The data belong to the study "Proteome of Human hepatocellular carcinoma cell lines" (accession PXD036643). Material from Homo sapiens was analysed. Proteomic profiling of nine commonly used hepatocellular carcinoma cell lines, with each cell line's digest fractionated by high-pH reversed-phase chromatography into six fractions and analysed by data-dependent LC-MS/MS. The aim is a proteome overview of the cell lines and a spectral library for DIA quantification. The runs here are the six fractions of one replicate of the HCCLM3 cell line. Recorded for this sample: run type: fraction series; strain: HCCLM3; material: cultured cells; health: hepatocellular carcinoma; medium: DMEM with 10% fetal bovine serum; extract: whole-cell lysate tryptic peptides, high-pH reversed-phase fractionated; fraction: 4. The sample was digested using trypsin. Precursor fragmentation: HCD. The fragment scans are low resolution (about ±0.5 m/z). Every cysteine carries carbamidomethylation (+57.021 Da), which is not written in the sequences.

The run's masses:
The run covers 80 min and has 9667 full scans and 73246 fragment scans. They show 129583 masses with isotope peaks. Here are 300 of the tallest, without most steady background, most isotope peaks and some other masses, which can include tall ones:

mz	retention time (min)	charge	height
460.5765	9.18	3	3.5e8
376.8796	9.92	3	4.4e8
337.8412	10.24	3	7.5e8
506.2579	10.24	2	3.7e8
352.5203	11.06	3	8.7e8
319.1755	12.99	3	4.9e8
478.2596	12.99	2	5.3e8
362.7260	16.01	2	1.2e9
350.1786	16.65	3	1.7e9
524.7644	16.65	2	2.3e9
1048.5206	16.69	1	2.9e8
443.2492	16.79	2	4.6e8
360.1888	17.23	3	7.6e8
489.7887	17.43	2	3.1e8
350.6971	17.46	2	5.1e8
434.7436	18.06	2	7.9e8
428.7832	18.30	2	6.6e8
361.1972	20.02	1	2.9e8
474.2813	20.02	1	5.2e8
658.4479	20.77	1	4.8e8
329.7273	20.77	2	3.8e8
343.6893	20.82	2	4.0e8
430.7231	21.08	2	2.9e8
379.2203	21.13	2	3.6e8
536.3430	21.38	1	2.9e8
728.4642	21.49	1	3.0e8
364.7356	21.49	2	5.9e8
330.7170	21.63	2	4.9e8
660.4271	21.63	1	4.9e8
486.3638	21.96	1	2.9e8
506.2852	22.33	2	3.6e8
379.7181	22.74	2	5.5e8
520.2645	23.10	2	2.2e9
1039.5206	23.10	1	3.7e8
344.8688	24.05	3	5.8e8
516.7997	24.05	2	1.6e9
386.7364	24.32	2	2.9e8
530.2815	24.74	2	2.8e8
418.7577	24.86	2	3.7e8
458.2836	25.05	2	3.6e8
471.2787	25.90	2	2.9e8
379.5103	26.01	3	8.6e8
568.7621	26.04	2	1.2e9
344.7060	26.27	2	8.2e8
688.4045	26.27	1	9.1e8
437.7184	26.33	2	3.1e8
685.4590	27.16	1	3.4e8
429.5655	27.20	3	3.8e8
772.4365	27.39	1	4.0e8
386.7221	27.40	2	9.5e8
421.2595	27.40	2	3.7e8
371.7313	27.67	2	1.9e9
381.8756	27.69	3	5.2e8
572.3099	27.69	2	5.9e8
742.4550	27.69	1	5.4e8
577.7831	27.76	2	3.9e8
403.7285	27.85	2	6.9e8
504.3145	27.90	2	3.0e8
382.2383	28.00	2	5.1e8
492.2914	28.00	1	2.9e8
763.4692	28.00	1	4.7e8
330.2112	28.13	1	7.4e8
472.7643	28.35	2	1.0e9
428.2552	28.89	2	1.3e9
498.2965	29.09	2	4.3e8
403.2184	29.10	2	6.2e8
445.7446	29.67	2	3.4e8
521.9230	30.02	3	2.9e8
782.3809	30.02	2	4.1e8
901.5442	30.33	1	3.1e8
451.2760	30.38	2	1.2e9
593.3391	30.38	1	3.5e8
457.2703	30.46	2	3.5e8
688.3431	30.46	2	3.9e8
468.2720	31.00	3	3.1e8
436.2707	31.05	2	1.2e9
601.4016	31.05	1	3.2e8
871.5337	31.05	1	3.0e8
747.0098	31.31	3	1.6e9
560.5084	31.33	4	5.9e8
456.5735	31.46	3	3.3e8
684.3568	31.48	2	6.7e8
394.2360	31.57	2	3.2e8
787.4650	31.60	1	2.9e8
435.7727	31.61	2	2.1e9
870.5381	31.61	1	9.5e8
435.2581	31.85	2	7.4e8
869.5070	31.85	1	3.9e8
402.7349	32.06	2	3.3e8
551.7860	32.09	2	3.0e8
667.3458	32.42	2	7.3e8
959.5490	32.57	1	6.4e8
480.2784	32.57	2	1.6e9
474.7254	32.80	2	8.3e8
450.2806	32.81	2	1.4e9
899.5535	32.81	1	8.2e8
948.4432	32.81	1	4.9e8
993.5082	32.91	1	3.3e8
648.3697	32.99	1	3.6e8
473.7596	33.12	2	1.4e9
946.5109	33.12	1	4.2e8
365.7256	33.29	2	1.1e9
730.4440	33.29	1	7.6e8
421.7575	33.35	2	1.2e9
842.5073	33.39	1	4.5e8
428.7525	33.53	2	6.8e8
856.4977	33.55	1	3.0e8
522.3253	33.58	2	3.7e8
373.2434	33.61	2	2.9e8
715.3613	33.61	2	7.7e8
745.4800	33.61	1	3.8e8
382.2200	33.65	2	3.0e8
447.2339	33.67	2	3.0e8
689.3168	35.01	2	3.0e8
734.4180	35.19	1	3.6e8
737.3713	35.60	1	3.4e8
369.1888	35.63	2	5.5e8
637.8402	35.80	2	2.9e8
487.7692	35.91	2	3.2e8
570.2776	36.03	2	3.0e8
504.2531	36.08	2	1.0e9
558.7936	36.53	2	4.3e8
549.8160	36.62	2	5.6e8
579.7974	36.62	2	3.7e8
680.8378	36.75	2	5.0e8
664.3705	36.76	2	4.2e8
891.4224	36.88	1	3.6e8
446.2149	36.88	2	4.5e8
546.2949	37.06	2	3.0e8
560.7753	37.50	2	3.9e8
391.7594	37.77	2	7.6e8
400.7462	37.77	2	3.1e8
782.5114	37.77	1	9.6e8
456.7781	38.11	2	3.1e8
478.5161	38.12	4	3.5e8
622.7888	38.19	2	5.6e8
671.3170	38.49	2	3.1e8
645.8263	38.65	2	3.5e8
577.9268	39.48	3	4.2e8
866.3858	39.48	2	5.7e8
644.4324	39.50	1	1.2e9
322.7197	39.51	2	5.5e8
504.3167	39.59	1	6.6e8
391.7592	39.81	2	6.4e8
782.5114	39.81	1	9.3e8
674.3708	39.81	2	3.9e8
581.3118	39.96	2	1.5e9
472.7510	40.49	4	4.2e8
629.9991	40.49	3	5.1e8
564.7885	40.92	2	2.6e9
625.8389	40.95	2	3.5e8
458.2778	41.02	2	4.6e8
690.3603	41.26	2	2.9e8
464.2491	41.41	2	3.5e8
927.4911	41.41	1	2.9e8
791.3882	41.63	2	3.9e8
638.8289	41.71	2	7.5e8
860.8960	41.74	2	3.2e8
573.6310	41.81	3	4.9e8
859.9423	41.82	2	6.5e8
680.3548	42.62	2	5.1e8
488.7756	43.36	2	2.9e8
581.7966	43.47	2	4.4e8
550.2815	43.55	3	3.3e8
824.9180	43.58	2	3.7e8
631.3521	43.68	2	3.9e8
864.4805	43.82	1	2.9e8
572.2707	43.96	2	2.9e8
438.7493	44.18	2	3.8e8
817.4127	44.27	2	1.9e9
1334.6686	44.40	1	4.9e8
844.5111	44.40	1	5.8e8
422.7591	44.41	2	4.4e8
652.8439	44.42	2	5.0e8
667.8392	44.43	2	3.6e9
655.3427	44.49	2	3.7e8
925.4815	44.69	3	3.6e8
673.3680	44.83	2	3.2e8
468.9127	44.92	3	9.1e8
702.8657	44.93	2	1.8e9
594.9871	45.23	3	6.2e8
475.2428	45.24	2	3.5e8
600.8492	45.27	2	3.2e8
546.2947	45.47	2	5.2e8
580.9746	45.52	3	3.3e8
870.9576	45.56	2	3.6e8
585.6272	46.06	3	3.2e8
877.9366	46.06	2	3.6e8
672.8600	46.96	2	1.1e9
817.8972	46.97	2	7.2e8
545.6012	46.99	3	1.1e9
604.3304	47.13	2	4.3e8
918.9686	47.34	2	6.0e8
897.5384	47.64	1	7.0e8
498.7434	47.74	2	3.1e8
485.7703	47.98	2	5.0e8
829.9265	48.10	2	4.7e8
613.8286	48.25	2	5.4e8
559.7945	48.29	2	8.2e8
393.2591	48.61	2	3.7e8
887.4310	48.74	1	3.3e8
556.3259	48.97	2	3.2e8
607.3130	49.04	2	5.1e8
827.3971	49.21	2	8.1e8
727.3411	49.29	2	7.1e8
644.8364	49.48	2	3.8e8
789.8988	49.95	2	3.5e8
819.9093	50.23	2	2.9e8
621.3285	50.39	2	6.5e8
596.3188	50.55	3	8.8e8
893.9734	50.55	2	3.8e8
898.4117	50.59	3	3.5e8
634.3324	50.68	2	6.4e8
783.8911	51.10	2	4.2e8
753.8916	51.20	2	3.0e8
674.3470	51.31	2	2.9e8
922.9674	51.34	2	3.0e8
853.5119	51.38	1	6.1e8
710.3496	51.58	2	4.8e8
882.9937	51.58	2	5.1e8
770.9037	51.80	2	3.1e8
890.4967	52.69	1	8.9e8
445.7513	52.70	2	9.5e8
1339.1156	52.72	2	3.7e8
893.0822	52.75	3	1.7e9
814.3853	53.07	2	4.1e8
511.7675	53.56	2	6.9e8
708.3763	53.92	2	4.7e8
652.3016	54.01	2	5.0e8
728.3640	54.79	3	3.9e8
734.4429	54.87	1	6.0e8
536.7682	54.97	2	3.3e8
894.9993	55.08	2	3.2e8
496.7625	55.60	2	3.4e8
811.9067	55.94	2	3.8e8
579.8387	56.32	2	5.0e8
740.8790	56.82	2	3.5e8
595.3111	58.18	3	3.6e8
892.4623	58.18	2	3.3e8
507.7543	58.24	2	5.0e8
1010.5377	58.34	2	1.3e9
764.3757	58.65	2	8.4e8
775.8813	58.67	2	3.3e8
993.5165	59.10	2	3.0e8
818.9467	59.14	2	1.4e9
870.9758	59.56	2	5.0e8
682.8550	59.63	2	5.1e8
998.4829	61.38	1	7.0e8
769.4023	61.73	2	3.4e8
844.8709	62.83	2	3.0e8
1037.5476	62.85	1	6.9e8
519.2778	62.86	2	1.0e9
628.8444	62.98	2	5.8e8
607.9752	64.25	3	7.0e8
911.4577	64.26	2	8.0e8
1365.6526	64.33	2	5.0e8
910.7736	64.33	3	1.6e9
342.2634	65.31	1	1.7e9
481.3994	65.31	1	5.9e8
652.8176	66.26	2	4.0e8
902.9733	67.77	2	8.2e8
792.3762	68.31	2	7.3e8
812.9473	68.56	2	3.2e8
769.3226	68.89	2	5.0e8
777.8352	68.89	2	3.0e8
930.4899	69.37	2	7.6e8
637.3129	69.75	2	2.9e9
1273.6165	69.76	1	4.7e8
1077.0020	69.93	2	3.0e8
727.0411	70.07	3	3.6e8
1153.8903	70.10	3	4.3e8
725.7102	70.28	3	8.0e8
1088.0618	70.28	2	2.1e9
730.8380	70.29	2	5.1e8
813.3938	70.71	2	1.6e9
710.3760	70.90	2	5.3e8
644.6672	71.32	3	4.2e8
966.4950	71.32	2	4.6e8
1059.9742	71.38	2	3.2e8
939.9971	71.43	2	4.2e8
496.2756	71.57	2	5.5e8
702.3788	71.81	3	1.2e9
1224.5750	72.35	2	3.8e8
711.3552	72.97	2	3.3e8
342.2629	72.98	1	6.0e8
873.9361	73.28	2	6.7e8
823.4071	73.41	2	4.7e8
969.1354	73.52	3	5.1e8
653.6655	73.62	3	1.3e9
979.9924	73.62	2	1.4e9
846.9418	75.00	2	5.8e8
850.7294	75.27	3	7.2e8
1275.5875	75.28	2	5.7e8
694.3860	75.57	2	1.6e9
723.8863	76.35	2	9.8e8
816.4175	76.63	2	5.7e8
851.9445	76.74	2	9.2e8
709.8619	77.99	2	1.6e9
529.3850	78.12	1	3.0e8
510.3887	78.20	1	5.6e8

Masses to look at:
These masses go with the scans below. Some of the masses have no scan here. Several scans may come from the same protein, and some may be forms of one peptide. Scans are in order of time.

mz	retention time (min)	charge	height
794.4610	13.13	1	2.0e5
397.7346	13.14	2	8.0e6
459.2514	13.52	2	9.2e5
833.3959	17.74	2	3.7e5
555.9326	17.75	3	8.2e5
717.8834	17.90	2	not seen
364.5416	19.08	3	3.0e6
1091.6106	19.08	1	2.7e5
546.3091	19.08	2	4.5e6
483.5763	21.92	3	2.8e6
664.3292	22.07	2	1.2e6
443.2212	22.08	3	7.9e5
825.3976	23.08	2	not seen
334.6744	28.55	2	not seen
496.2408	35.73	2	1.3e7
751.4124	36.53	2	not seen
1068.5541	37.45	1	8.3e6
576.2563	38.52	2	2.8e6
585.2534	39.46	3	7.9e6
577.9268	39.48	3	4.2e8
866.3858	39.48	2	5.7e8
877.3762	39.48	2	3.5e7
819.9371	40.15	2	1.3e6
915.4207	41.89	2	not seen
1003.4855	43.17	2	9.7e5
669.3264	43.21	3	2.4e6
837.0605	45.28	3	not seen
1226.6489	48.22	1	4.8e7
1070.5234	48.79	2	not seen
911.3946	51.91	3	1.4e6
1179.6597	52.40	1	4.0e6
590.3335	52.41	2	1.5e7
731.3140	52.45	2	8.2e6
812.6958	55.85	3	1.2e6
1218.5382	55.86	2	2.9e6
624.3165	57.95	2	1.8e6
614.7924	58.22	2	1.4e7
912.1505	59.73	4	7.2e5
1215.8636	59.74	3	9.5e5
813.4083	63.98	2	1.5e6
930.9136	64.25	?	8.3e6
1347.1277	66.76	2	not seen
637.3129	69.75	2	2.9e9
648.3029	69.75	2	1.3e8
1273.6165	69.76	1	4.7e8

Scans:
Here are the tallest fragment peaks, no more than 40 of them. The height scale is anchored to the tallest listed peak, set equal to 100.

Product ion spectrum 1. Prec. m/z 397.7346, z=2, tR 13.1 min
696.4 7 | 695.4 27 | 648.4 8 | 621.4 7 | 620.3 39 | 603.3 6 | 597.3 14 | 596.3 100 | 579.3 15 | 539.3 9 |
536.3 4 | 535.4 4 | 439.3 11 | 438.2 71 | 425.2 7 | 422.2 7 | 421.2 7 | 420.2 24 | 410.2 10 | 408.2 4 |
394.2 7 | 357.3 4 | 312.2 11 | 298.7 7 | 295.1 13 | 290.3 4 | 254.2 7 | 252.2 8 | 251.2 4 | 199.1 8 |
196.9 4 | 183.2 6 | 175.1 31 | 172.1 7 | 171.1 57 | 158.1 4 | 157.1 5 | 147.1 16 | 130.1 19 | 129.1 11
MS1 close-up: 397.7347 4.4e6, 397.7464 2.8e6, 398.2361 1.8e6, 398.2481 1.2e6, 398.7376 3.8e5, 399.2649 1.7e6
Best match: VVGNLHR
Confidence in the match: near certain
Source protein: 28S rRNA (cytosine(4447)-C(5))-methyltransferase (NOP2, P46087)
Assigned peaks:
mz,ion
596.3,y(5)
171.1,a(2)
620.3,b(6)
175.1,y(1)
695.4,y(6)
579.3,y(5)-NH3
597.3,y(5) isotope
295.1,y(2)-NH3
312.2,y(2)
539.3,y(4)
199.1,b(2)
696.4,y(6) isotope
621.4,b(6) isotope
425.2,y(3)
298.7,y(5)++
603.3,b(6)-NH3
157.1,y(1)-H2O
408.2,y(3)-NH3

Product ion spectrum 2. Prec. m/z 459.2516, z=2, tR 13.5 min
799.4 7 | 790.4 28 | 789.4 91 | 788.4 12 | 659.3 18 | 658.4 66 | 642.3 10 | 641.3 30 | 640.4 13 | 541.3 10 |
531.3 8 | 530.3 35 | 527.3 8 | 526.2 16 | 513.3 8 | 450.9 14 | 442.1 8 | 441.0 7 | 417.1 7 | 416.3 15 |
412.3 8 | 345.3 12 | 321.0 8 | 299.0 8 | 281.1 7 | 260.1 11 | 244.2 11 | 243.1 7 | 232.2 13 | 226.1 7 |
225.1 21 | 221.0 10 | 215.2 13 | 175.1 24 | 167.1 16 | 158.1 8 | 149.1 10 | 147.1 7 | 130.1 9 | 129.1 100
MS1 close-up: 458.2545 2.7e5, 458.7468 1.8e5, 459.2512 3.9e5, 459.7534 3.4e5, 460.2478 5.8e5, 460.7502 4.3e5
Best match: KMQNALGR
Confidence in the match: near certain
Source protein: Polypeptide N-acetylgalactosaminyltransferase 5 (GALNT5, Q7Z7M9)
Assigned peaks:
mz,ion
789.4,y(7)
658.4,y(6)
530.3,y(5)
641.3,y(6)-NH3
790.4,y(7) isotope
175.1,y(1)
659.3,y(6) isotope
416.3,y(4)
232.2,y(2) or a(2)
640.4,y(6)-H2O
345.3,y(3)
260.1,b(2)
642.3,y(6)-NH3 isotope
513.3,y(5)-NH3
531.3,y(5) isotope
158.1,y(1)-NH3
243.1,b(2)-NH3

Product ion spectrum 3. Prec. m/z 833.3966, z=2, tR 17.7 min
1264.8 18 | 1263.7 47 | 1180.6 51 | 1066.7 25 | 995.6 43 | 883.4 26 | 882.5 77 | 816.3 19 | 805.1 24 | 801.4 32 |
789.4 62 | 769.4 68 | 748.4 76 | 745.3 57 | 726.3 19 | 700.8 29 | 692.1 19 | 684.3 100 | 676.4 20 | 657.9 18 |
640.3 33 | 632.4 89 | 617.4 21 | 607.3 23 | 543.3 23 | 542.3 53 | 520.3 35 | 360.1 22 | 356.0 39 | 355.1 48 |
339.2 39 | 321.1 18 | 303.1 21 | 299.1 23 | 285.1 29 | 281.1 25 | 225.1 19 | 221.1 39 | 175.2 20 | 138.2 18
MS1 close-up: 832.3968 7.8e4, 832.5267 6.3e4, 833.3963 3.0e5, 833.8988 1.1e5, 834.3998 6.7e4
Best match: NSHM[Oxidation]NALHLGSQANR
Confidence in the match: near certain
Source protein: Glucose-6-phosphate 1-dehydrogenase (G6PD, P11413)
Assigned peaks:
mz,ion
632.4,y(6)
882.5,y(8)
745.3,y(7)
1180.6,y(11)
995.6,y(9)
339.2,b(3)
883.4,y(8) isotope
1066.7,y(10)
360.1,y(3)
175.2,y(1)
321.1,b(3)-H2O

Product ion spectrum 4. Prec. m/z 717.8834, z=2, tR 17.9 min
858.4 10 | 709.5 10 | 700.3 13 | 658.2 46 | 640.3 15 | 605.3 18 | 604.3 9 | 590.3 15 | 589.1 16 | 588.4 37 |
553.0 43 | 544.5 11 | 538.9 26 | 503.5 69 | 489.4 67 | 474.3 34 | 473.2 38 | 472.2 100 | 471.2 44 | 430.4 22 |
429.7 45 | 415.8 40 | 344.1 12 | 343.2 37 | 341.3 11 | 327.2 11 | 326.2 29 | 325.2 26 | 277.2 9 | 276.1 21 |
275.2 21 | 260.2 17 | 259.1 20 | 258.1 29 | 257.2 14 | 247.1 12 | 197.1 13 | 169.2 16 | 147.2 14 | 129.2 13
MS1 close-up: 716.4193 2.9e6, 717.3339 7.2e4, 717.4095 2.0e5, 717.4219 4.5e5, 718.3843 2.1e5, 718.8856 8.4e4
Best match: ARDPHSGHFVALK
Confidence in the match: near certain
Source protein: Cyclin-dependent kinase 4 (CDK4, P11802)
Assigned peaks:
mz,ion
503.5,b(9)++
429.7,y(8)++ or b(8)++
553.0,b(10)++
343.2,b(3)
588.4,b(11)++
326.2,b(3)-NH3
325.2,b(3)-H2O
430.4,y(4)
147.2,y(1)
129.2,y(1)-H2O
858.4,b(8) or y(8)
604.3,y(11)++

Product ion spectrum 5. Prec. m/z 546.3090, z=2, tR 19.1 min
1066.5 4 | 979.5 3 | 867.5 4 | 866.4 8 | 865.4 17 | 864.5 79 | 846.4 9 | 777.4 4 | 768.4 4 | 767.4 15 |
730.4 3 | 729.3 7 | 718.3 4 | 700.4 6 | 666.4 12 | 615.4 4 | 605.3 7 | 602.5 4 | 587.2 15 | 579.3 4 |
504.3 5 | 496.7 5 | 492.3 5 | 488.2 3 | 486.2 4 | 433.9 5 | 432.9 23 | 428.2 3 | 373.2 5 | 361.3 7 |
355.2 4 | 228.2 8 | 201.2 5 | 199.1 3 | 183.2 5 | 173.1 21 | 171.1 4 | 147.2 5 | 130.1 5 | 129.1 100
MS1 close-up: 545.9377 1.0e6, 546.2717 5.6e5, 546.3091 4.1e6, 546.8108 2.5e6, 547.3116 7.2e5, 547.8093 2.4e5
Best match: VKPTSSMTIK
Confidence in the match: near certain
Source protein: Tumor susceptibility gene 101 protein (TSG101, Q99816)
Assigned peaks:
mz,ion
129.1,y(1)-H2O
864.5,y(8)
432.9,y(8)++
865.4,y(8) isotope
767.4,y(7)
666.4,y(6)
846.4,y(8)-H2O
228.2,b(2)
361.3,y(3)
496.7,y(9)++
147.2,y(1)
492.3,y(4)
768.4,y(7) isotope
579.3,y(5)

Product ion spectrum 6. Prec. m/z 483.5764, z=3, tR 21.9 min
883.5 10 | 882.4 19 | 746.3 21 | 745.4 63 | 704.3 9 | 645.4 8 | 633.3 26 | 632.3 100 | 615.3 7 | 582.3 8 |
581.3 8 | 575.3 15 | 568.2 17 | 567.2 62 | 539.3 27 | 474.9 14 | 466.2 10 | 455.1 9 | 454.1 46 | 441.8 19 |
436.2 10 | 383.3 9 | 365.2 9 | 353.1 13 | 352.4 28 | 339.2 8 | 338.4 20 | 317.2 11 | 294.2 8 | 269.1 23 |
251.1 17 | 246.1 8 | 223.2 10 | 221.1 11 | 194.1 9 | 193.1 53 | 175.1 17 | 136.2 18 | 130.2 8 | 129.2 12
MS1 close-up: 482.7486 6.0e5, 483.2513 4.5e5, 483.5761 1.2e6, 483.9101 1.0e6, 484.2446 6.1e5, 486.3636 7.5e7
Relative to scan 3, the neutral mass is about 217.07 Da lighter. The peaks in common include scan 3's y(1), y(6), y(7) and y(8).
Best match: HMNALHLGSQANR
Confidence in the match: near certain
Source protein: Glucose-6-phosphate 1-dehydrogenase (G6PD, P11413)
Assigned peaks:
mz,ion
632.3,y(6)
745.4,y(7)
567.2,b(5)
454.1,b(4)
539.3,a(5)
633.3,y(6) isotope
269.1,b(2)
746.3,y(7) isotope
441.8,y(8)++
882.4,y(8)
175.1,y(1)
568.2,b(5) isotope
251.1,b(2)-H2O
575.3,y(5)
353.1,b(6)++
436.2,b(4)-H2O
883.5,y(8) isotope
704.3,b(6)
383.3,b(3)
455.1,b(4) isotope
365.2,b(3)-H2O
615.3,y(6)-NH3

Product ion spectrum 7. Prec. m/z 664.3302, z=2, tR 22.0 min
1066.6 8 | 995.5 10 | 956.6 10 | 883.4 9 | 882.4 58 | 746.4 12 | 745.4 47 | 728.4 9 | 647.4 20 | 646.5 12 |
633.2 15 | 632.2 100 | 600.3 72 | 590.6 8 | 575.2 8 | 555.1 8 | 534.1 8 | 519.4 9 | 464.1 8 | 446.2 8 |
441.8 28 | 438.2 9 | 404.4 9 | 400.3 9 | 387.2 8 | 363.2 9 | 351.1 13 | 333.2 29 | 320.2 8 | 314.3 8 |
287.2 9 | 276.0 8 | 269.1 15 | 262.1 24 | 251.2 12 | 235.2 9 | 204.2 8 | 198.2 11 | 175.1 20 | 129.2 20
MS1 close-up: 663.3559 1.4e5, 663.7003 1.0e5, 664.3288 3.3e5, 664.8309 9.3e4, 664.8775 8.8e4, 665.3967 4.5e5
Relative to scan 3, this peptide measures about 338.13 Da lighter. Recurring here: scan 3's y(1), y(6), y(7), y(8), y(9) and y(10).
Best match: M[Oxidation]NALHLGSQANR
Confidence in the match: near certain
Source protein: Glucose-6-phosphate 1-dehydrogenase (G6PD, P11413)
Assigned peaks:
mz,ion
632.2,y(6)
882.4,y(8)
745.4,y(7)
333.2,b(3)
441.8,y(8)++
262.1,b(2)
175.1,y(1)
633.2,y(6) isotope
746.4,y(7) isotope
995.5,y(9)
728.4,y(7)-NH3
883.4,y(8) isotope
575.2,y(5)
1066.6,y(10)
446.2,b(4)

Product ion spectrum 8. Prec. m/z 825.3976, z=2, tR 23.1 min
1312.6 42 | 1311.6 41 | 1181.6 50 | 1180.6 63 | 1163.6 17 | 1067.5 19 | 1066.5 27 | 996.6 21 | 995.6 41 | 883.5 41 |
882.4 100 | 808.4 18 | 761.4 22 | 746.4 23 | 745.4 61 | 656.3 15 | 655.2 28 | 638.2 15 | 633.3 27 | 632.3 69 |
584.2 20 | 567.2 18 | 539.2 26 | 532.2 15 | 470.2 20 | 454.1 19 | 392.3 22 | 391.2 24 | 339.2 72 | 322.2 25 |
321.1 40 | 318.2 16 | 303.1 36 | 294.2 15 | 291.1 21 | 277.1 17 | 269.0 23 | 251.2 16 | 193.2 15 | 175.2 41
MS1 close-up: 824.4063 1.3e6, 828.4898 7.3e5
Compared with scan 3, the neutral mass is about 16.00 Da lighter. Recurring here: scan 3's b(3), y(1), y(6), y(7), y(8), y(9), y(10) and y(11).
Best match: NSHMNALHLGSQANR
Confidence in the match: near certain
Source protein: Glucose-6-phosphate 1-dehydrogenase (G6PD, P11413)
Assigned peaks:
mz,ion
882.4,y(8)
339.2,b(3)
632.3,y(6)
1180.6,y(11)
745.4,y(7)
1181.6,y(11) isotope
1312.6,y(12) isotope
1311.6,y(12)
883.5,y(8) isotope
995.6,y(9)
175.2,y(1)
321.1,b(3)-H2O
655.2,b(6)
633.3,y(6) isotope
1066.5,y(10)
746.4,y(7) isotope
996.6,y(9) isotope
470.2,b(4)
584.2,b(5)
1067.5,y(10) isotope
567.2,b(5)-NH3
1163.6,y(11)-NH3
638.2,b(6)-NH3

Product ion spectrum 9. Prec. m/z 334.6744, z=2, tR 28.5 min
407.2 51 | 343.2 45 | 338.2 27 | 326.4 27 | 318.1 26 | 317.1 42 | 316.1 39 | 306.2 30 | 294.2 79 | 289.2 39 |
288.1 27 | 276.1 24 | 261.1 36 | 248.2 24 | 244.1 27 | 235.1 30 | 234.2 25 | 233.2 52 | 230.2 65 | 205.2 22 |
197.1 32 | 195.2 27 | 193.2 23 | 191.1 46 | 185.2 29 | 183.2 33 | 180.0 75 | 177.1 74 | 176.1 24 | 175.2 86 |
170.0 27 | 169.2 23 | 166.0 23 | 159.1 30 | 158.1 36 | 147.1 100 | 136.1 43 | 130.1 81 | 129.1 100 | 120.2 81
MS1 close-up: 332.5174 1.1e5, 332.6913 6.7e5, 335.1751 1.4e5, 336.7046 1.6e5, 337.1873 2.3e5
Best match: no confident match

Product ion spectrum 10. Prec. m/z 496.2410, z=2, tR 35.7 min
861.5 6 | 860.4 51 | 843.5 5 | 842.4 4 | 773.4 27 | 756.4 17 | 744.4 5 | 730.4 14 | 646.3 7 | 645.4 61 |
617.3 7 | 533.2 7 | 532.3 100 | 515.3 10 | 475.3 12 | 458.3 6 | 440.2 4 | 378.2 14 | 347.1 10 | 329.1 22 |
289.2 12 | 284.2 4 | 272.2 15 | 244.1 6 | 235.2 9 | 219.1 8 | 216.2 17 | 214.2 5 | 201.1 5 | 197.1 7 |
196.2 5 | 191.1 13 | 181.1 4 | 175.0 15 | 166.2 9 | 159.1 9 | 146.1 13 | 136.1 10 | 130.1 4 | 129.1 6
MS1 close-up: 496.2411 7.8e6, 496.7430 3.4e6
Best match: MSQIGWNR
Confidence in the match: near certain
Source protein: Glucose-6-phosphate 1-dehydrogenase (G6PD, P11413)
Assigned peaks:
mz,ion
532.3,y(4)
645.4,y(5)
860.4,y(7)
773.4,y(6)
329.1,b(3)-H2O
756.4,y(6)-NH3
272.2,y(2)-NH3
175.0,y(1)
191.1,a(2)
475.3,y(3)
289.2,y(2)
347.1,b(3)
515.3,y(4)-NH3
159.1,immonium W
219.1,b(2)
533.2,y(4) isotope
646.3,y(5) isotope
861.5,y(7) isotope
458.3,y(3)-NH3
843.5,y(7)-NH3
201.1,b(2)-H2O
842.4,y(7)-H2O

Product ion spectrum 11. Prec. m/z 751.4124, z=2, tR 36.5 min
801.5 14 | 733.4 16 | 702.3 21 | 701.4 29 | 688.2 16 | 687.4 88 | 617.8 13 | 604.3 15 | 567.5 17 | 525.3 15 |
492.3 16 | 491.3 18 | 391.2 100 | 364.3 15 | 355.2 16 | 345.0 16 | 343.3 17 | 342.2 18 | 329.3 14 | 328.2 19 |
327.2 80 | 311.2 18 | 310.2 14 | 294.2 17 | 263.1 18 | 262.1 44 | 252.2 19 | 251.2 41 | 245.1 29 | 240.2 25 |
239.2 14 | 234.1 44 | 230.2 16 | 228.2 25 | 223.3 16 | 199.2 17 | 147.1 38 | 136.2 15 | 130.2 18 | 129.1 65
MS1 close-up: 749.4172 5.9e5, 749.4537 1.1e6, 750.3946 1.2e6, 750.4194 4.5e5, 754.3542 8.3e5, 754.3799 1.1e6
Best match: KQSINETPLGSLSK
Confidence in the match: very likely
Source protein: Polypeptide N-acetylgalactosaminyltransferase 5 (GALNT5, Q7Z7M9)
Assigned peaks:
mz,ion
687.4,y(13)++
327.2,b(3)-NH3
129.1,y(1)-H2O
234.1,y(2)
147.1,y(1)
701.4,y(7)
240.2,b(2)-NH3
491.3,y(5)
604.3,y(6)
801.5,b(7)
239.2,b(2)-H2O

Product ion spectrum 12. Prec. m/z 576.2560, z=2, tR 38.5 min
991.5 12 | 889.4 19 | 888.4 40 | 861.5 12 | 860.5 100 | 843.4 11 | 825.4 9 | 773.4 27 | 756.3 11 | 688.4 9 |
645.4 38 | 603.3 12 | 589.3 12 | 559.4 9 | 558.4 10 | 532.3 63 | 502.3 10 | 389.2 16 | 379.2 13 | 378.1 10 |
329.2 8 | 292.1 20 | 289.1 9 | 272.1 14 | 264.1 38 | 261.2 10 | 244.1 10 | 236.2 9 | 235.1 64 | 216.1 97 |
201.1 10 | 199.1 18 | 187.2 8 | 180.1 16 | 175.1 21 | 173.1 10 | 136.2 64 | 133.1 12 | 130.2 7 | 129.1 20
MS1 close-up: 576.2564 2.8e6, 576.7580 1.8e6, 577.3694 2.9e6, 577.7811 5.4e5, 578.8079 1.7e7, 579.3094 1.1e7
Against scan 10, the neutral mass is about 160.03 Da heavier. The peaks in common include scan 10's y(1), y(2), y(4), y(5), y(6) and y(7). Shifted by that mass: that scan's b(2) to 379.2 (b(3) here).
Best match: CMSQIGWNR
Confidence in the match: near certain
Source protein: Glucose-6-phosphate 1-dehydrogenase (G6PD, P11413)
Assigned peaks:
mz,ion
860.5,y(7)
532.3,y(4)
645.4,y(5)
264.1,a(2)
773.4,y(6)
175.1,y(1)
292.1,b(2)
272.1,y(2)-NH3
379.2,b(3)
133.1,a(1)
603.3,b(5)-NH3
991.5,y(8)
861.5,y(7) isotope
756.3,y(6)-NH3
843.4,y(7)-NH3
289.1,y(2)

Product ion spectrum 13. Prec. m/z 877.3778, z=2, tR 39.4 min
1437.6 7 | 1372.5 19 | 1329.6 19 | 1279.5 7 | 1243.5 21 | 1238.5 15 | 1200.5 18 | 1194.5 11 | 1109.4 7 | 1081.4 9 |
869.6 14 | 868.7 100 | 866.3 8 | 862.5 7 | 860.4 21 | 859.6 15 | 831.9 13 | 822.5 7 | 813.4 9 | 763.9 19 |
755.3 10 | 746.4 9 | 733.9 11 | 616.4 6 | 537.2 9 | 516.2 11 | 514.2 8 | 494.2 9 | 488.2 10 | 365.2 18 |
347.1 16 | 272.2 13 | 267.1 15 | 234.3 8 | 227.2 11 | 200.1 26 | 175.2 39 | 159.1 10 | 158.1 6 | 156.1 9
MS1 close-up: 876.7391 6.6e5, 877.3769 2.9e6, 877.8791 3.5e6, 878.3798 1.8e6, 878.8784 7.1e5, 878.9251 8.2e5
Against scan 10, the neutral mass is about 762.27 Da heavier. Shared peaks include that scan's y(1) and y(7). Shifted by that mass: scan 10's b(3) to 1109.4 (b(9) here).
Best match: NIHESCMSQIGWNR and a sodium ion in place of a proton (+21.982 Da), position not fixed by the fragments
Confidence in the match: very likely
Source protein: Glucose-6-phosphate 1-dehydrogenase (G6PD, P11413)
Assigned peaks:
mz,ion
868.7,precursor-H2O++
175.2,y(1)
200.1,a(2)
860.4,y(7)
763.9,y(12)++
1372.5,y(11)-NH3
365.2,b(3)
347.1,b(3)-H2O
1238.5,y(10)
272.2,y(2)-NH3
1194.5,a(10)
516.2,b(4)
488.2,a(4)
159.1,immonium W
746.4,b(6)-NH3
1081.4,a(9)
514.2,y(4)-H2O
866.3,a(7)
1109.4,b(9)
1437.6,a(12)
1279.5,b(11)
158.1,y(1)-NH3

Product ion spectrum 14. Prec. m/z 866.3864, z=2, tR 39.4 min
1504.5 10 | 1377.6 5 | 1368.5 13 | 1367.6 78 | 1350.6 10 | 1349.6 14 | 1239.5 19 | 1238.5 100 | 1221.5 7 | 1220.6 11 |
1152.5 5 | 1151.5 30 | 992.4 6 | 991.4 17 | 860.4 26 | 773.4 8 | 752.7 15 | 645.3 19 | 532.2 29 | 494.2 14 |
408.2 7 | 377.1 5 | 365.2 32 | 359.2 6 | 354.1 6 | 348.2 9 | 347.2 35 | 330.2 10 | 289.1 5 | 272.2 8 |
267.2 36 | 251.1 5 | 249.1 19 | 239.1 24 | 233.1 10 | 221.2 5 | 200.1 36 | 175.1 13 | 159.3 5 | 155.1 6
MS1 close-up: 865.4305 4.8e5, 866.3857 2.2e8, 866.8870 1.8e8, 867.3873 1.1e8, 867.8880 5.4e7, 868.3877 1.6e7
Relative to scan 13, this peptide measures about 21.98 Da lighter. The peaks in common include scan 13's b(3), y(1), y(7) and y(10). Moved by the same mass, divided by the ion's charge: that scan's b(4) to 494.2, y(12)++ to 752.7.
Best match: NIHESCMSQIGWNR
Confidence in the match: near certain
Source protein: Glucose-6-phosphate 1-dehydrogenase (G6PD, P11413)
Assigned peaks:
mz,ion
1238.5,y(10)
1367.6,y(11)
200.1,a(2)
347.2,b(3)-H2O
365.2,b(3)
1151.5,y(9)
532.2,y(4)
860.4,y(7)
1239.5,y(10) isotope
645.3,y(5)
991.4,y(8)
752.7,y(12)++
494.2,b(4)
1349.6,y(11)-H2O
175.1,y(1)
1368.5,y(11) isotope
1220.6,y(10)-H2O
1504.5,y(12)
773.4,y(6)
272.2,y(2)-NH3
992.4,y(8) isotope
289.1,y(2)
159.3,immonium W
1152.5,y(9) isotope

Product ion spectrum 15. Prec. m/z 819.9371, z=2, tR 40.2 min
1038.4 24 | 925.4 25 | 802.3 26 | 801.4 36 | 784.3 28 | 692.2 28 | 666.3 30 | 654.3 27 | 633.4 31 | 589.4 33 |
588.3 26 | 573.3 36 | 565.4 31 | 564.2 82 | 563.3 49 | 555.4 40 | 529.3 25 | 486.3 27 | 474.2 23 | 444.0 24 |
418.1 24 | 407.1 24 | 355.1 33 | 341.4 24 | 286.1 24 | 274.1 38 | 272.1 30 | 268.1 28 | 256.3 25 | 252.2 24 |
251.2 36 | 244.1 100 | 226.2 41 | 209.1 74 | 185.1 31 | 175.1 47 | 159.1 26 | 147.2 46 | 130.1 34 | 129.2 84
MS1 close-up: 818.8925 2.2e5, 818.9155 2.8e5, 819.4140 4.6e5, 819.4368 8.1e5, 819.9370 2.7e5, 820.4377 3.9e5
Best match: DKEACAHLLAITAPK via the M+1 peak
Confidence in the match: near certain
Source protein: Sperm-associated antigen 1 (SPAG1, Q07617)
Assigned peaks:
mz,ion
244.1,y(2) or b(2)
129.2,y(1)-H2O
147.2,y(1)
226.2,b(2)-H2O or y(2)-H2O
555.4,b(10)++
355.1,b(3)-H2O
633.4,y(12)++
784.3,a(7)
529.3,y(5)
925.4,b(8)
444.0,b(4)
1038.4,b(9)

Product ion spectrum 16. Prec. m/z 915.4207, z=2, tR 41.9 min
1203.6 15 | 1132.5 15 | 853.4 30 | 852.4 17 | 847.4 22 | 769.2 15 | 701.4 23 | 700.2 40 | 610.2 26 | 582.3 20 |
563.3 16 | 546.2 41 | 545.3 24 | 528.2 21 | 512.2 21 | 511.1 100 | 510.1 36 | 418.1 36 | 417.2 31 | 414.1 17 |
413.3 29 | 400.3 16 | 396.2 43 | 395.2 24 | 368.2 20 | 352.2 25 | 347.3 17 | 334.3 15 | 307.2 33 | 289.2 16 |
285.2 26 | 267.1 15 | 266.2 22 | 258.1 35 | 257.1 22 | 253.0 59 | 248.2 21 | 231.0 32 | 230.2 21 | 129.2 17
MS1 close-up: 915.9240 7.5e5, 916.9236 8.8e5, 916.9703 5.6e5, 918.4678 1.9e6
Best match: QFHDVAGDIFHQQCK
Confidence in the match: near certain
Source protein: Glucose-6-phosphate 1-dehydrogenase (G6PD, P11413)
Assigned peaks:
mz,ion
511.1,b(4)-NH3
396.2,b(3)-NH3
700.2,y(5)
418.1,y(3)-NH3
510.1,b(4)-H2O
258.1,b(2)-H2O
307.2,y(2)
417.2,y(3)-H2O
853.4,b(8)-NH3
413.3,b(3)
610.2,b(5)-NH3
545.3,y(4)-H2O
395.2,b(3)-H2O
701.4,y(5) isotope
847.4,y(6)
528.2,b(4)
512.2,b(4)-NH3 isotope
248.2,a(2)
129.2,y(1)-H2O
852.4,b(8)-H2O
563.3,y(4)
289.2,y(2)-H2O
1203.6,y(10)
1132.5,y(9)

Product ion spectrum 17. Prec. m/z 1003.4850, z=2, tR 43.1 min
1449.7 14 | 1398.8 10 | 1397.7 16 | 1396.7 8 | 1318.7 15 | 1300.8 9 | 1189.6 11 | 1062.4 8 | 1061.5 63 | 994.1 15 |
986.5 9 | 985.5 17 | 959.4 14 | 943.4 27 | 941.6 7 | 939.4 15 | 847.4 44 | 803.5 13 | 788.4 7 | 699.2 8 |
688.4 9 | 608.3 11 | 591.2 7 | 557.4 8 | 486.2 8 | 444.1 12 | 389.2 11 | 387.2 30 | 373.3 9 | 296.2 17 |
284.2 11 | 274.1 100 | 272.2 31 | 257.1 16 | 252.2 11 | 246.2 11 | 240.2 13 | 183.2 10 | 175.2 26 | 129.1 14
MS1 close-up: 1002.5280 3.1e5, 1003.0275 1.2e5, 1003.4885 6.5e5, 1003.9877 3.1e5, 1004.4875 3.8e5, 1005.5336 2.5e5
Best match: LCLVAMEKPASTNSDDVR
Confidence in the match: near certain
Source protein: Glucose-6-phosphate 1-dehydrogenase (G6PD, P11413)
Assigned peaks:
mz,ion
274.1,b(2) or y(2)
1061.5,y(10)
387.2,b(3)
175.2,y(1)
1397.7,b(13)-H2O
257.1,y(2)-NH3 or b(2)-NH3
1318.7,y(12)
1449.7,y(13)
389.2,y(3)
246.2,a(2)
1189.6,y(11)
1398.8,b(13)-H2O isotope
688.4,b(6)
1062.4,y(10) isotope
557.4,b(5)
591.2,y(5)
788.4,y(7)-H2O

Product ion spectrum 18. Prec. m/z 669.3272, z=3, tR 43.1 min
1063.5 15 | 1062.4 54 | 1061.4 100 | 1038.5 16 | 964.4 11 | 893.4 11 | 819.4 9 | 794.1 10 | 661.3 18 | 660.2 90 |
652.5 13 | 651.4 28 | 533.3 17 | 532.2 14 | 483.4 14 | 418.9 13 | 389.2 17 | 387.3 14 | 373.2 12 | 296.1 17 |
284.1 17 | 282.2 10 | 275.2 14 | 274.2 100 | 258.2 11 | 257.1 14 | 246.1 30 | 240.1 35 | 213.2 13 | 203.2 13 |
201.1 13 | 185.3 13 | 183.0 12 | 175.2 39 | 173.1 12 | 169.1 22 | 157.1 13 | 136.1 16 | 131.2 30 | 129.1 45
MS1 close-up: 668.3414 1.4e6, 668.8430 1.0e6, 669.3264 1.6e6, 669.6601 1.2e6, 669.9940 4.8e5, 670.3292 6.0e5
The same neutral mass as scan 17, at another charge and at about the same time. Shared peaks include scan 17's b(3), y(1), y(3) and y(10).
Best match: LCLVAMEKPASTNSDDVR
Confidence in the match: near certain
Source protein: Glucose-6-phosphate 1-dehydrogenase (G6PD, P11413)
Assigned peaks:
mz,ion
274.2,y(2) or b(2)
1061.4,y(10)
660.2,y(12)++
1062.4,y(10) isotope
175.2,y(1)
246.1,a(2)
296.1,y(5)++
389.2,y(3)
387.3,b(3)
257.1,y(2)-NH3 or b(2)-NH3
157.1,y(1)-H2O
893.4,y(8)
964.4,y(9)

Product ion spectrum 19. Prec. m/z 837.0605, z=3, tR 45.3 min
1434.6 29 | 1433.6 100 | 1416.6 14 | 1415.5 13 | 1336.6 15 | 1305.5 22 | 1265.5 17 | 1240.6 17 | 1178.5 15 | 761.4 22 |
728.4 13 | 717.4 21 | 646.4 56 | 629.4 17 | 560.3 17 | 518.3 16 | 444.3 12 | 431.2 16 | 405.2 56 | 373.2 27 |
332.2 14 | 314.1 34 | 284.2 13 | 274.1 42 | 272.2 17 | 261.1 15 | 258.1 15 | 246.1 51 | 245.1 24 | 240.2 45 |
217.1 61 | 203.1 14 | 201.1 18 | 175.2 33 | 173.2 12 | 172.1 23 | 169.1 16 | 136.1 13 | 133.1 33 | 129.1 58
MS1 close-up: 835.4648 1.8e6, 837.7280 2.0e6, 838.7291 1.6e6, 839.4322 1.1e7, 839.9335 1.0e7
Best match: MLCLVAMEKPASTNSDDVRDEK
Confidence in the match: very likely
Source protein: Glucose-6-phosphate 1-dehydrogenase (G6PD, P11413)
Assigned peaks:
mz,ion
1433.6,y(13)
217.1,a(2)
129.1,y(1)-H2O
646.4,y(5)
405.2,b(3)
274.1,y(4)++
1434.6,y(13) isotope
373.2,y(3)-H2O
245.1,b(2)
761.4,y(6)
717.4,y(13)++
629.4,y(5)-NH3
1265.5,y(11)
518.3,b(4)
1178.5,y(10)
258.1,y(2)-H2O
1336.6,y(12)
203.1,b(3)++
1416.6,y(13)-NH3

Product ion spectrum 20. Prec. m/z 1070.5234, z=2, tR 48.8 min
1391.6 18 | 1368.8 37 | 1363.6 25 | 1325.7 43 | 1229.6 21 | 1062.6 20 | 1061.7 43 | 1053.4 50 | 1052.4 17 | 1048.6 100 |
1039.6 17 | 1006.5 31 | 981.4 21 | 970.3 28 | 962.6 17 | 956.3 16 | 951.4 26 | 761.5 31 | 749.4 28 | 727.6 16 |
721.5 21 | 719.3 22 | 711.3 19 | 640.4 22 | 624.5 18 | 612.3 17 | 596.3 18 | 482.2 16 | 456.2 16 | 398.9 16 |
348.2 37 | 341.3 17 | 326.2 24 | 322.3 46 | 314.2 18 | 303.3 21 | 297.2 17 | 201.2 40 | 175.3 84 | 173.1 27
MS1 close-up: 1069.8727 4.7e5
Best match: TVFVGNHPVSETEAYIAQR plus a sodium ion in place of a proton (+21.982 Da), site not determined
Confidence in the match: toss-up
Source protein: Phospholipid-transporting ATPase IG (ATP11C, Q8NB49), if the peptide is right
Assigned peaks:
mz,ion
175.3,y(1)
1061.7,precursor-H2O++
201.2,b(2)
348.2,b(3)
173.1,a(2)
951.4,y(8) or b(9)
303.3,y(2)
721.5,y(6)

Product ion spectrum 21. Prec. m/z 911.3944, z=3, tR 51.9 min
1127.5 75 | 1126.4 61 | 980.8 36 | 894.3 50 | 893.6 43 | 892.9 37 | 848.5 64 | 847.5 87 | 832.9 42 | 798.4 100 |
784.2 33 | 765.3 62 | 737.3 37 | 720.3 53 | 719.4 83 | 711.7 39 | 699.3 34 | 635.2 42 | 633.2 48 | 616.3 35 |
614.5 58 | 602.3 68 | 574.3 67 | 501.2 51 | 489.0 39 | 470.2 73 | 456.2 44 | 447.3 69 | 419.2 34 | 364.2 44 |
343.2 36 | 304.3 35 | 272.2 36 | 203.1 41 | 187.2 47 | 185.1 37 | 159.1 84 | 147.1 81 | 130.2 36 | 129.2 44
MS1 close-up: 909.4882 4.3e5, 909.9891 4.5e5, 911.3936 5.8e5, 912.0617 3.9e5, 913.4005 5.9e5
Best match: no reliable match

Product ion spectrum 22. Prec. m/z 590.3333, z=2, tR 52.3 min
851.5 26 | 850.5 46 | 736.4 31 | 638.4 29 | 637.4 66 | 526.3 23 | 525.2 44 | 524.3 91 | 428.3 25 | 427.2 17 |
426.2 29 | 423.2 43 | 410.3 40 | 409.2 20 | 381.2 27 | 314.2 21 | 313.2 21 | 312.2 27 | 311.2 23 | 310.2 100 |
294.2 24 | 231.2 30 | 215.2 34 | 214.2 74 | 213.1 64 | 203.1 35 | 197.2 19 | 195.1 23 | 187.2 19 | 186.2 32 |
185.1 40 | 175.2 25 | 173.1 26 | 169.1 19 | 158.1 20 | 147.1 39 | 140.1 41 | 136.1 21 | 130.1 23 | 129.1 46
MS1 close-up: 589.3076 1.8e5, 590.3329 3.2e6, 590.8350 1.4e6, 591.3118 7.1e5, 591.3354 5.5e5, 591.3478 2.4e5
Best match: ETVNVITLYK
Confidence in the match: near certain
Source protein: Tumor susceptibility gene 101 protein (TSG101, Q99816)
Assigned peaks:
mz,ion
310.2,y(2)
524.3,y(4)
637.4,y(5)
213.1,b(2)-H2O
850.5,y(7)
129.1,y(1)-H2O
423.2,y(3)
147.1,y(1)
203.1,a(2)
736.4,y(6)
231.2,b(2)
426.2,b(4)-H2O
312.2,b(3)-H2O
851.5,y(7) isotope
136.1,immonium Y

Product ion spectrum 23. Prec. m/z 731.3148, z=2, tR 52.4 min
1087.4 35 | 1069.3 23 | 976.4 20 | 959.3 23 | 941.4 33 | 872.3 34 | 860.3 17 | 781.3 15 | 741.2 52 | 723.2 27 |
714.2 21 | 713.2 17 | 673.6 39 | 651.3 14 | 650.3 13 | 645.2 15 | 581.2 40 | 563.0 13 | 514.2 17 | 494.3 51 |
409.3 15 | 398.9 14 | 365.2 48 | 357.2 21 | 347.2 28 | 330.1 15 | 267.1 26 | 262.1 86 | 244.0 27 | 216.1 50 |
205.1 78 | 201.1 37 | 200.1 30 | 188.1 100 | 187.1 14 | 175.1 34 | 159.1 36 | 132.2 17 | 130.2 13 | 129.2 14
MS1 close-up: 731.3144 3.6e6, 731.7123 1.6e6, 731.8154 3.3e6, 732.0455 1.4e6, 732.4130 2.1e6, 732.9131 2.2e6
Compared with scan 14, the neutral mass is about 270.14 Da lighter. The peaks in common include scan 14's b(3) and b(4). Shifted by that mass: scan 14's y(4) to 262.1 (y(2) here).
Best match: NIHESCMSQIGW
Confidence in the match: near certain
Source protein: Glucose-6-phosphate 1-dehydrogenase (G6PD, P11413)
Assigned peaks:
mz,ion
262.1,y(2)
205.1,y(1)
741.2,b(6)
494.3,b(4)
365.2,b(3)
581.2,b(5)
159.1,immonium W
1087.4,b(9)
872.3,b(7)
941.4,b(8)-H2O
200.1,a(2)
347.2,b(3)-H2O
244.0,y(2)-H2O
1069.3,b(9)-H2O
959.3,b(8)
357.2,y(3)-H2O
187.1,y(1)-H2O

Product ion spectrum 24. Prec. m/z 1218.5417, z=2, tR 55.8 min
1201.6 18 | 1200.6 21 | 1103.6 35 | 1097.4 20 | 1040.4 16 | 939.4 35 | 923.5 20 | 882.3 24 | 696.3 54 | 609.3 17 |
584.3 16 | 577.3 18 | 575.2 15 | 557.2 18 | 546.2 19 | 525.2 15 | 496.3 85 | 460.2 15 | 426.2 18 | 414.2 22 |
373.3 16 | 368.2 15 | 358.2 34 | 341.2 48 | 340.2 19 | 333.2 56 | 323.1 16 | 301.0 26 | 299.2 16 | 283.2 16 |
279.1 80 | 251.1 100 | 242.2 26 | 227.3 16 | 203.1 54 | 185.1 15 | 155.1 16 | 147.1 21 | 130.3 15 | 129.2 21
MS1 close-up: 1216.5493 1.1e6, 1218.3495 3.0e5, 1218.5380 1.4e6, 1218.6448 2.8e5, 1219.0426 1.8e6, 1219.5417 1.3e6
Best match: FMIQGGDFSNQNGTGGESIYGEK
Confidence in the match: near certain
Source protein: Peptidyl-prolyl cis-trans isomerase D (PPID, Q08752)
Assigned peaks:
mz,ion
251.1,a(2)
496.3,y(4)
279.1,b(2)
333.2,y(3)
696.3,y(6)
939.4,y(9)
882.3,y(8)
147.1,y(1)
1097.4,b(10) or y(11)
577.3,b(5)
609.3,y(5)
1040.4,y(10)

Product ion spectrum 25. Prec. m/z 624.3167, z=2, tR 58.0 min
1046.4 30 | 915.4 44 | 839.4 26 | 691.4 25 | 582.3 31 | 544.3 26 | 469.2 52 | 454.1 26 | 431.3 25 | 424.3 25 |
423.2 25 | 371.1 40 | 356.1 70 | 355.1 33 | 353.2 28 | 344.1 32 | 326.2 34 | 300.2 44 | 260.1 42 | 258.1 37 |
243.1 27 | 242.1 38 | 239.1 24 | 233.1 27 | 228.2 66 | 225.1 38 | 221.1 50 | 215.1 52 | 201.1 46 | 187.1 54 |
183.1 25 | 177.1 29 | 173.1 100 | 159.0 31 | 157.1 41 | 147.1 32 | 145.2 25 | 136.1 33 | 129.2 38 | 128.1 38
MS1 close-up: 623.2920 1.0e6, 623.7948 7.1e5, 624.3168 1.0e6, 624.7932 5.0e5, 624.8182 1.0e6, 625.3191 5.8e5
Best match: VQQLLQEMTAS
Confidence in the match: near certain
Source protein: Interleukin-1 receptor-associated kinase 4 (IRAK4, Q9NWZ3)
Assigned peaks:
mz,ion
356.1,b(3)
228.2,b(2)
469.2,b(4)
582.3,b(5)
177.1,y(2)
839.4,b(7)

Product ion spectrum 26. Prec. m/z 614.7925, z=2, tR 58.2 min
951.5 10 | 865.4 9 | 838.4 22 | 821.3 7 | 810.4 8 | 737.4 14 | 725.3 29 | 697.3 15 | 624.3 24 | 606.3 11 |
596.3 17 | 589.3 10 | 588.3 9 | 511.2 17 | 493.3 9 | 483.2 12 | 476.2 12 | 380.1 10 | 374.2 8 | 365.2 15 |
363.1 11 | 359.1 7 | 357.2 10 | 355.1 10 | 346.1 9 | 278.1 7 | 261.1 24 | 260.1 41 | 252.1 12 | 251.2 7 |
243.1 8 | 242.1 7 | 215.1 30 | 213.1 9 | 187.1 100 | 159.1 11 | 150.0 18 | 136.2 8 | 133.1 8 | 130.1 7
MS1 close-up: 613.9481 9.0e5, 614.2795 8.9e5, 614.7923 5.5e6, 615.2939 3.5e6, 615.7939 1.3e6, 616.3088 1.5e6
Best match: DVMQNHLLQM
Confidence in the match: near certain
Source protein: Glucose-6-phosphate 1-dehydrogenase (G6PD, P11413)
Assigned peaks:
mz,ion
187.1,a(2)
260.1,y(2)-H2O
215.1,b(2)
725.3,b(6)
838.4,b(7)
150.0,y(1)
697.3,a(6)
737.4,y(6)-H2O
476.2,b(8)++
363.1,b(6)++
951.5,b(8)
865.4,y(7)-H2O
346.1,b(3)
588.3,b(5)
374.2,y(3)-NH3
810.4,a(7)
821.3,b(7)-NH3
278.1,y(2)

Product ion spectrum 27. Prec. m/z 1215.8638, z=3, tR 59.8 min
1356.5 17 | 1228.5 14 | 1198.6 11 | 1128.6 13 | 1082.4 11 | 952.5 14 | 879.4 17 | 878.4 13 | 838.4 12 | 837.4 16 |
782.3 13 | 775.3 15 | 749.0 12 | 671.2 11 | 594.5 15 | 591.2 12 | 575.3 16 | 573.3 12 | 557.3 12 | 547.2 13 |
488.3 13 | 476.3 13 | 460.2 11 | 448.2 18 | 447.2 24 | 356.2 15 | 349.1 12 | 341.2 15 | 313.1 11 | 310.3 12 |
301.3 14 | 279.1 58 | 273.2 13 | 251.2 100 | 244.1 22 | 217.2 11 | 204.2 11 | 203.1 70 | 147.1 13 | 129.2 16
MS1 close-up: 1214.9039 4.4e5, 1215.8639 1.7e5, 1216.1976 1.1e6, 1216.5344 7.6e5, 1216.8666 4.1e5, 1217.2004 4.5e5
Best match: FMIQGGDFSNQNGTGGESIYGEKFEDENFHYK
Confidence in the match: very likely
Source protein: Peptidyl-prolyl cis-trans isomerase D (PPID, Q08752)
Assigned peaks:
mz,ion
251.2,a(2)
279.1,b(2)
447.2,y(3)
1356.5,y(10)
879.4,b(8)-NH3
129.2,y(1)-H2O
837.4,y(6)
594.5,y(4)
952.5,y(7)
1228.5,y(9)
147.1,y(1)
878.4,b(8)-H2O
310.3,y(2)

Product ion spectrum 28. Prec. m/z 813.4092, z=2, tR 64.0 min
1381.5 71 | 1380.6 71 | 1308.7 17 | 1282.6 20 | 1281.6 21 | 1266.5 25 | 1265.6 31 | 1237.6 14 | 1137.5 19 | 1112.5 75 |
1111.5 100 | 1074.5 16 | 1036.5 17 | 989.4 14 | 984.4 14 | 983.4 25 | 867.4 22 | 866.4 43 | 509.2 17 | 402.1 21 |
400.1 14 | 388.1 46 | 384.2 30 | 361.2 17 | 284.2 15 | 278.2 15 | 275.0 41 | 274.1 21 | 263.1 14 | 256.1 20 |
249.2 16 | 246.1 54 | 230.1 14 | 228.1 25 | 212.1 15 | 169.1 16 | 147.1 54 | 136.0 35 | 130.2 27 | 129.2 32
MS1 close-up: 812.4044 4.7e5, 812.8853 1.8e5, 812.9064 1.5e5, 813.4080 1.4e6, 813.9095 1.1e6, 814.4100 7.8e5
Best match: no confident match

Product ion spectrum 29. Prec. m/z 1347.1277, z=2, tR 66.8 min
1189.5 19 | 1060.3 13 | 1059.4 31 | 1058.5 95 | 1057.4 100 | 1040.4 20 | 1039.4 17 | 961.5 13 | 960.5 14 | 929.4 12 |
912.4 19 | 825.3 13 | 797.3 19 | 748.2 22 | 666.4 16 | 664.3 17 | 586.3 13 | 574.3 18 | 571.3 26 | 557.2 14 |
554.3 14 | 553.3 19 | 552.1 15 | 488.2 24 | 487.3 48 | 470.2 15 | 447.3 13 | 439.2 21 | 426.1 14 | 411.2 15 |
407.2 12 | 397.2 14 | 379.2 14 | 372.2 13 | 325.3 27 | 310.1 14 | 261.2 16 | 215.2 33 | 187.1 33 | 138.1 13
Best match: TLMTPVQNLEQSYMPPDSSSPENK
Confidence in the match: very likely
Source protein: Interleukin-1 receptor-associated kinase 4 (IRAK4, Q9NWZ3)
Assigned peaks:
mz,ion
1057.4,y(10)
487.3,y(4)
187.1,a(2)
215.2,b(2)
748.2,y(7)
1040.4,y(10)-NH3
574.3,y(5)
1039.4,y(10)-H2O
261.2,y(2)
470.2,y(4)-NH3
557.2,y(5)-NH3
960.5,y(9)
372.2,y(3)-H2O
447.3,b(4)

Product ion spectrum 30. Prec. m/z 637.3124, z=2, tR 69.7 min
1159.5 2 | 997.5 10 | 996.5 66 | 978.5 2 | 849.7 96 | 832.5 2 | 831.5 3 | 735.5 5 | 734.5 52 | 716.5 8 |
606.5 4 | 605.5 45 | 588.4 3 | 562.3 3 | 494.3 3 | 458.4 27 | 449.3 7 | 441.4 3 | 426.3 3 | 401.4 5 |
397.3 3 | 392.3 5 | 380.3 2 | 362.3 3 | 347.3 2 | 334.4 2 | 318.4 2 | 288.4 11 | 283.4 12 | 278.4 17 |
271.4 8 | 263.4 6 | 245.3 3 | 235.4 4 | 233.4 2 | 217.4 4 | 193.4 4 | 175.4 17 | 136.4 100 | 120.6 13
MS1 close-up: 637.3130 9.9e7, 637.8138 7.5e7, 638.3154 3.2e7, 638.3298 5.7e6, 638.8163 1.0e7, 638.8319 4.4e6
Best match: GGYFDEFGIIR
Confidence in the match: near certain
Source protein: Glucose-6-phosphate 1-dehydrogenase (G6PD, P11413)
Assigned peaks:
mz,ion
136.4,immonium Y
849.7,y(7)
996.5,y(8)
734.5,y(6)
605.5,y(5)
458.4,y(4)
278.4,b(3)
175.4,y(1)
288.4,y(2)
997.5,y(8) isotope
716.5,y(6)-H2O
271.4,y(2)-NH3
401.4,y(3)
735.5,y(6) isotope
606.5,y(5) isotope
831.5,y(7)-H2O
397.3,a(4)
588.4,y(5)-NH3
441.4,y(4)-NH3
978.5,y(8)-H2O
1159.5,y(9)

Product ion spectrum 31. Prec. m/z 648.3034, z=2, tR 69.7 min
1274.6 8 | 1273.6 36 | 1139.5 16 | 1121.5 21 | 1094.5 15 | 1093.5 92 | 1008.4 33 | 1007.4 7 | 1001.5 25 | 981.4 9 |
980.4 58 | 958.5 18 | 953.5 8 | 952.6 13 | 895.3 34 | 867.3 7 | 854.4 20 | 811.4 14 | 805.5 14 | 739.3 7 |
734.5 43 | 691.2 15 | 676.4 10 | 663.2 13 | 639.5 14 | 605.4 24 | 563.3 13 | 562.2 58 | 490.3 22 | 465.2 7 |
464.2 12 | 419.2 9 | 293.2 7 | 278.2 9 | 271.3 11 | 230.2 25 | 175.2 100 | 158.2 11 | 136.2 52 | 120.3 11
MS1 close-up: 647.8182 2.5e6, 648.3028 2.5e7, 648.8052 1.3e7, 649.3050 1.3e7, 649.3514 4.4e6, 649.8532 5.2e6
Compared with scan 30, this peptide measures about 21.98 Da heavier. Shared peaks include that scan's b(3), y(1), y(5) and y(6).
Best match: GGYFDEFGIIR with a sodium ion in place of a proton (+21.982 Da); the site is not settled
Confidence in the match: very likely
Source protein: Glucose-6-phosphate 1-dehydrogenase (G6PD, P11413)
Assigned peaks:
mz,ion
175.2,y(1)
1093.5,a(10)
980.4,a(9)
562.2,b(5)
136.2,immonium Y
734.5,y(6)
895.3,b(8)
1008.4,b(9)
1001.5,y(8)-NH3
605.4,y(5)
1121.5,b(10)
854.4,y(7)-NH3
691.2,b(6)
639.5,precursor-H2O++
563.3,b(5) isotope
663.2,a(6)
120.3,immonium F
271.3,y(2)-NH3
158.2,y(1)-NH3
278.2,b(3)
867.3,a(8)

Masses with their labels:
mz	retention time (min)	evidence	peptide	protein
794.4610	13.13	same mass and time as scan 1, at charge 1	VVGNLHR	NOP2
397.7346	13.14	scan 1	VVGNLHR	NOP2
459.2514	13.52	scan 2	KMQNALGR	GALNT5
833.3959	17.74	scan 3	NSHM[Oxidation]NALHLGSQANR	G6PD
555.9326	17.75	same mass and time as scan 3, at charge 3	NSHM[Oxidation]NALHLGSQANR	G6PD
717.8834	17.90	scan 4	ARDPHSGHFVALK	CDK4
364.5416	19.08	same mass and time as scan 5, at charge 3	VKPTSSMTIK	TSG101
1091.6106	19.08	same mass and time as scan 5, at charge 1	VKPTSSMTIK	TSG101
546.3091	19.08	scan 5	VKPTSSMTIK	TSG101
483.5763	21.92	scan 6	HMNALHLGSQANR	G6PD
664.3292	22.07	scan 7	M[Oxidation]NALHLGSQANR	G6PD
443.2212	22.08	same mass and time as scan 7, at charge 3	M[Oxidation]NALHLGSQANR	G6PD
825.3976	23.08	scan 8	NSHMNALHLGSQANR	G6PD
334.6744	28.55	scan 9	unlabelled	-
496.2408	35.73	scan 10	MSQIGWNR	G6PD
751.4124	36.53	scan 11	KQSINETPLGSLSK	GALNT5
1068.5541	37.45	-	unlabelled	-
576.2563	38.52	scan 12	CMSQIGWNR	G6PD
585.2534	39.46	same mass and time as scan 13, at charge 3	NIHESCMSQIGWNR with a sodium ion in place of a proton (+21.982 Da); the site is not settled	G6PD
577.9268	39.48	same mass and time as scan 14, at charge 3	NIHESCMSQIGWNR	G6PD
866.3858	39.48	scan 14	NIHESCMSQIGWNR	G6PD
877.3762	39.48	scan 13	NIHESCMSQIGWNR + a sodium ion in place of a proton (+21.982 Da) (site open)	G6PD
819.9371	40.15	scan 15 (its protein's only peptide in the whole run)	DKEACAHLLAITAPK via the M+1 peak	SPAG1 (rests on one peptide)
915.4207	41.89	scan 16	QFHDVAGDIFHQQCK	G6PD
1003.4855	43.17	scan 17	LCLVAMEKPASTNSDDVR	G6PD
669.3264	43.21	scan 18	LCLVAMEKPASTNSDDVR	G6PD
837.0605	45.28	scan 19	MLCLVAMEKPASTNSDDVRDEK	G6PD
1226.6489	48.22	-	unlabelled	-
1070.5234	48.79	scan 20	TVFVGNHPVSETEAYIAQR with a sodium ion in place of a proton (+21.982 Da); the site is not settled (only a guess)	ATP11C, if the peptide is right
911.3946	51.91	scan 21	unlabelled	-
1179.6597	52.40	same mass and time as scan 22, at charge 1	ETVNVITLYK	TSG101
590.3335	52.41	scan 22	ETVNVITLYK	TSG101
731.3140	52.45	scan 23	NIHESCMSQIGW	G6PD
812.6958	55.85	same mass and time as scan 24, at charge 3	FMIQGGDFSNQNGTGGESIYGEK	PPID
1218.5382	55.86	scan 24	FMIQGGDFSNQNGTGGESIYGEK	PPID
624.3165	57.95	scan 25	VQQLLQEMTAS	IRAK4
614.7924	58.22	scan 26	DVMQNHLLQM	G6PD
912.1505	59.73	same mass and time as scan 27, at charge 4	FMIQGGDFSNQNGTGGESIYGEKFEDENFHYK	PPID
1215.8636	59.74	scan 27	FMIQGGDFSNQNGTGGESIYGEKFEDENFHYK	PPID
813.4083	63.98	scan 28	unlabelled	-
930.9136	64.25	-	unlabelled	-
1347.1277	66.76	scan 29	TLMTPVQNLEQSYMPPDSSSPENK	IRAK4
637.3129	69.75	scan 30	GGYFDEFGIIR	G6PD
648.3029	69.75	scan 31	GGYFDEFGIIR with a sodium ion in place of a proton (+21.982 Da); the site is not settled	G6PD
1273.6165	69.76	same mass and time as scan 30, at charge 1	GGYFDEFGIIR	G6PD

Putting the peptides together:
- Scans 2 and 11: 2 peptides of Polypeptide N-acetylgalactosaminyltransferase 5 (GALNT5, Q7Z7M9). These scans cover residues 113-120 and 290-303 of its 940 residues.
- Scans 3, 6, 7, 8, 10, 12, 13, 14, 16, 17, 18, 19, 23, 26, 30 and 31: 12 peptides of Glucose-6-phosphate 1-dehydrogenase (G6PD, P11413). These scans cover residues 122-136, 153-166, 247-288 and 372-386 of its 515 residues.
- Scans 5 and 22: 2 peptides of Tumor susceptibility gene 101 protein (TSG101, Q99816). These scans cover residues 24-33 and 89-98 of its 390 residues.
- Scans 24 and 27: 2 peptides of Peptidyl-prolyl cis-trans isomerase D (PPID, Q08752). These scans cover residues 80-111 of its 370 residues.
- Scans 25 and 29: 2 peptides of Interleukin-1 receptor-associated kinase 4 (IRAK4, Q9NWZ3). These scans cover residues 133-156 and 450-460 of its 460 residues.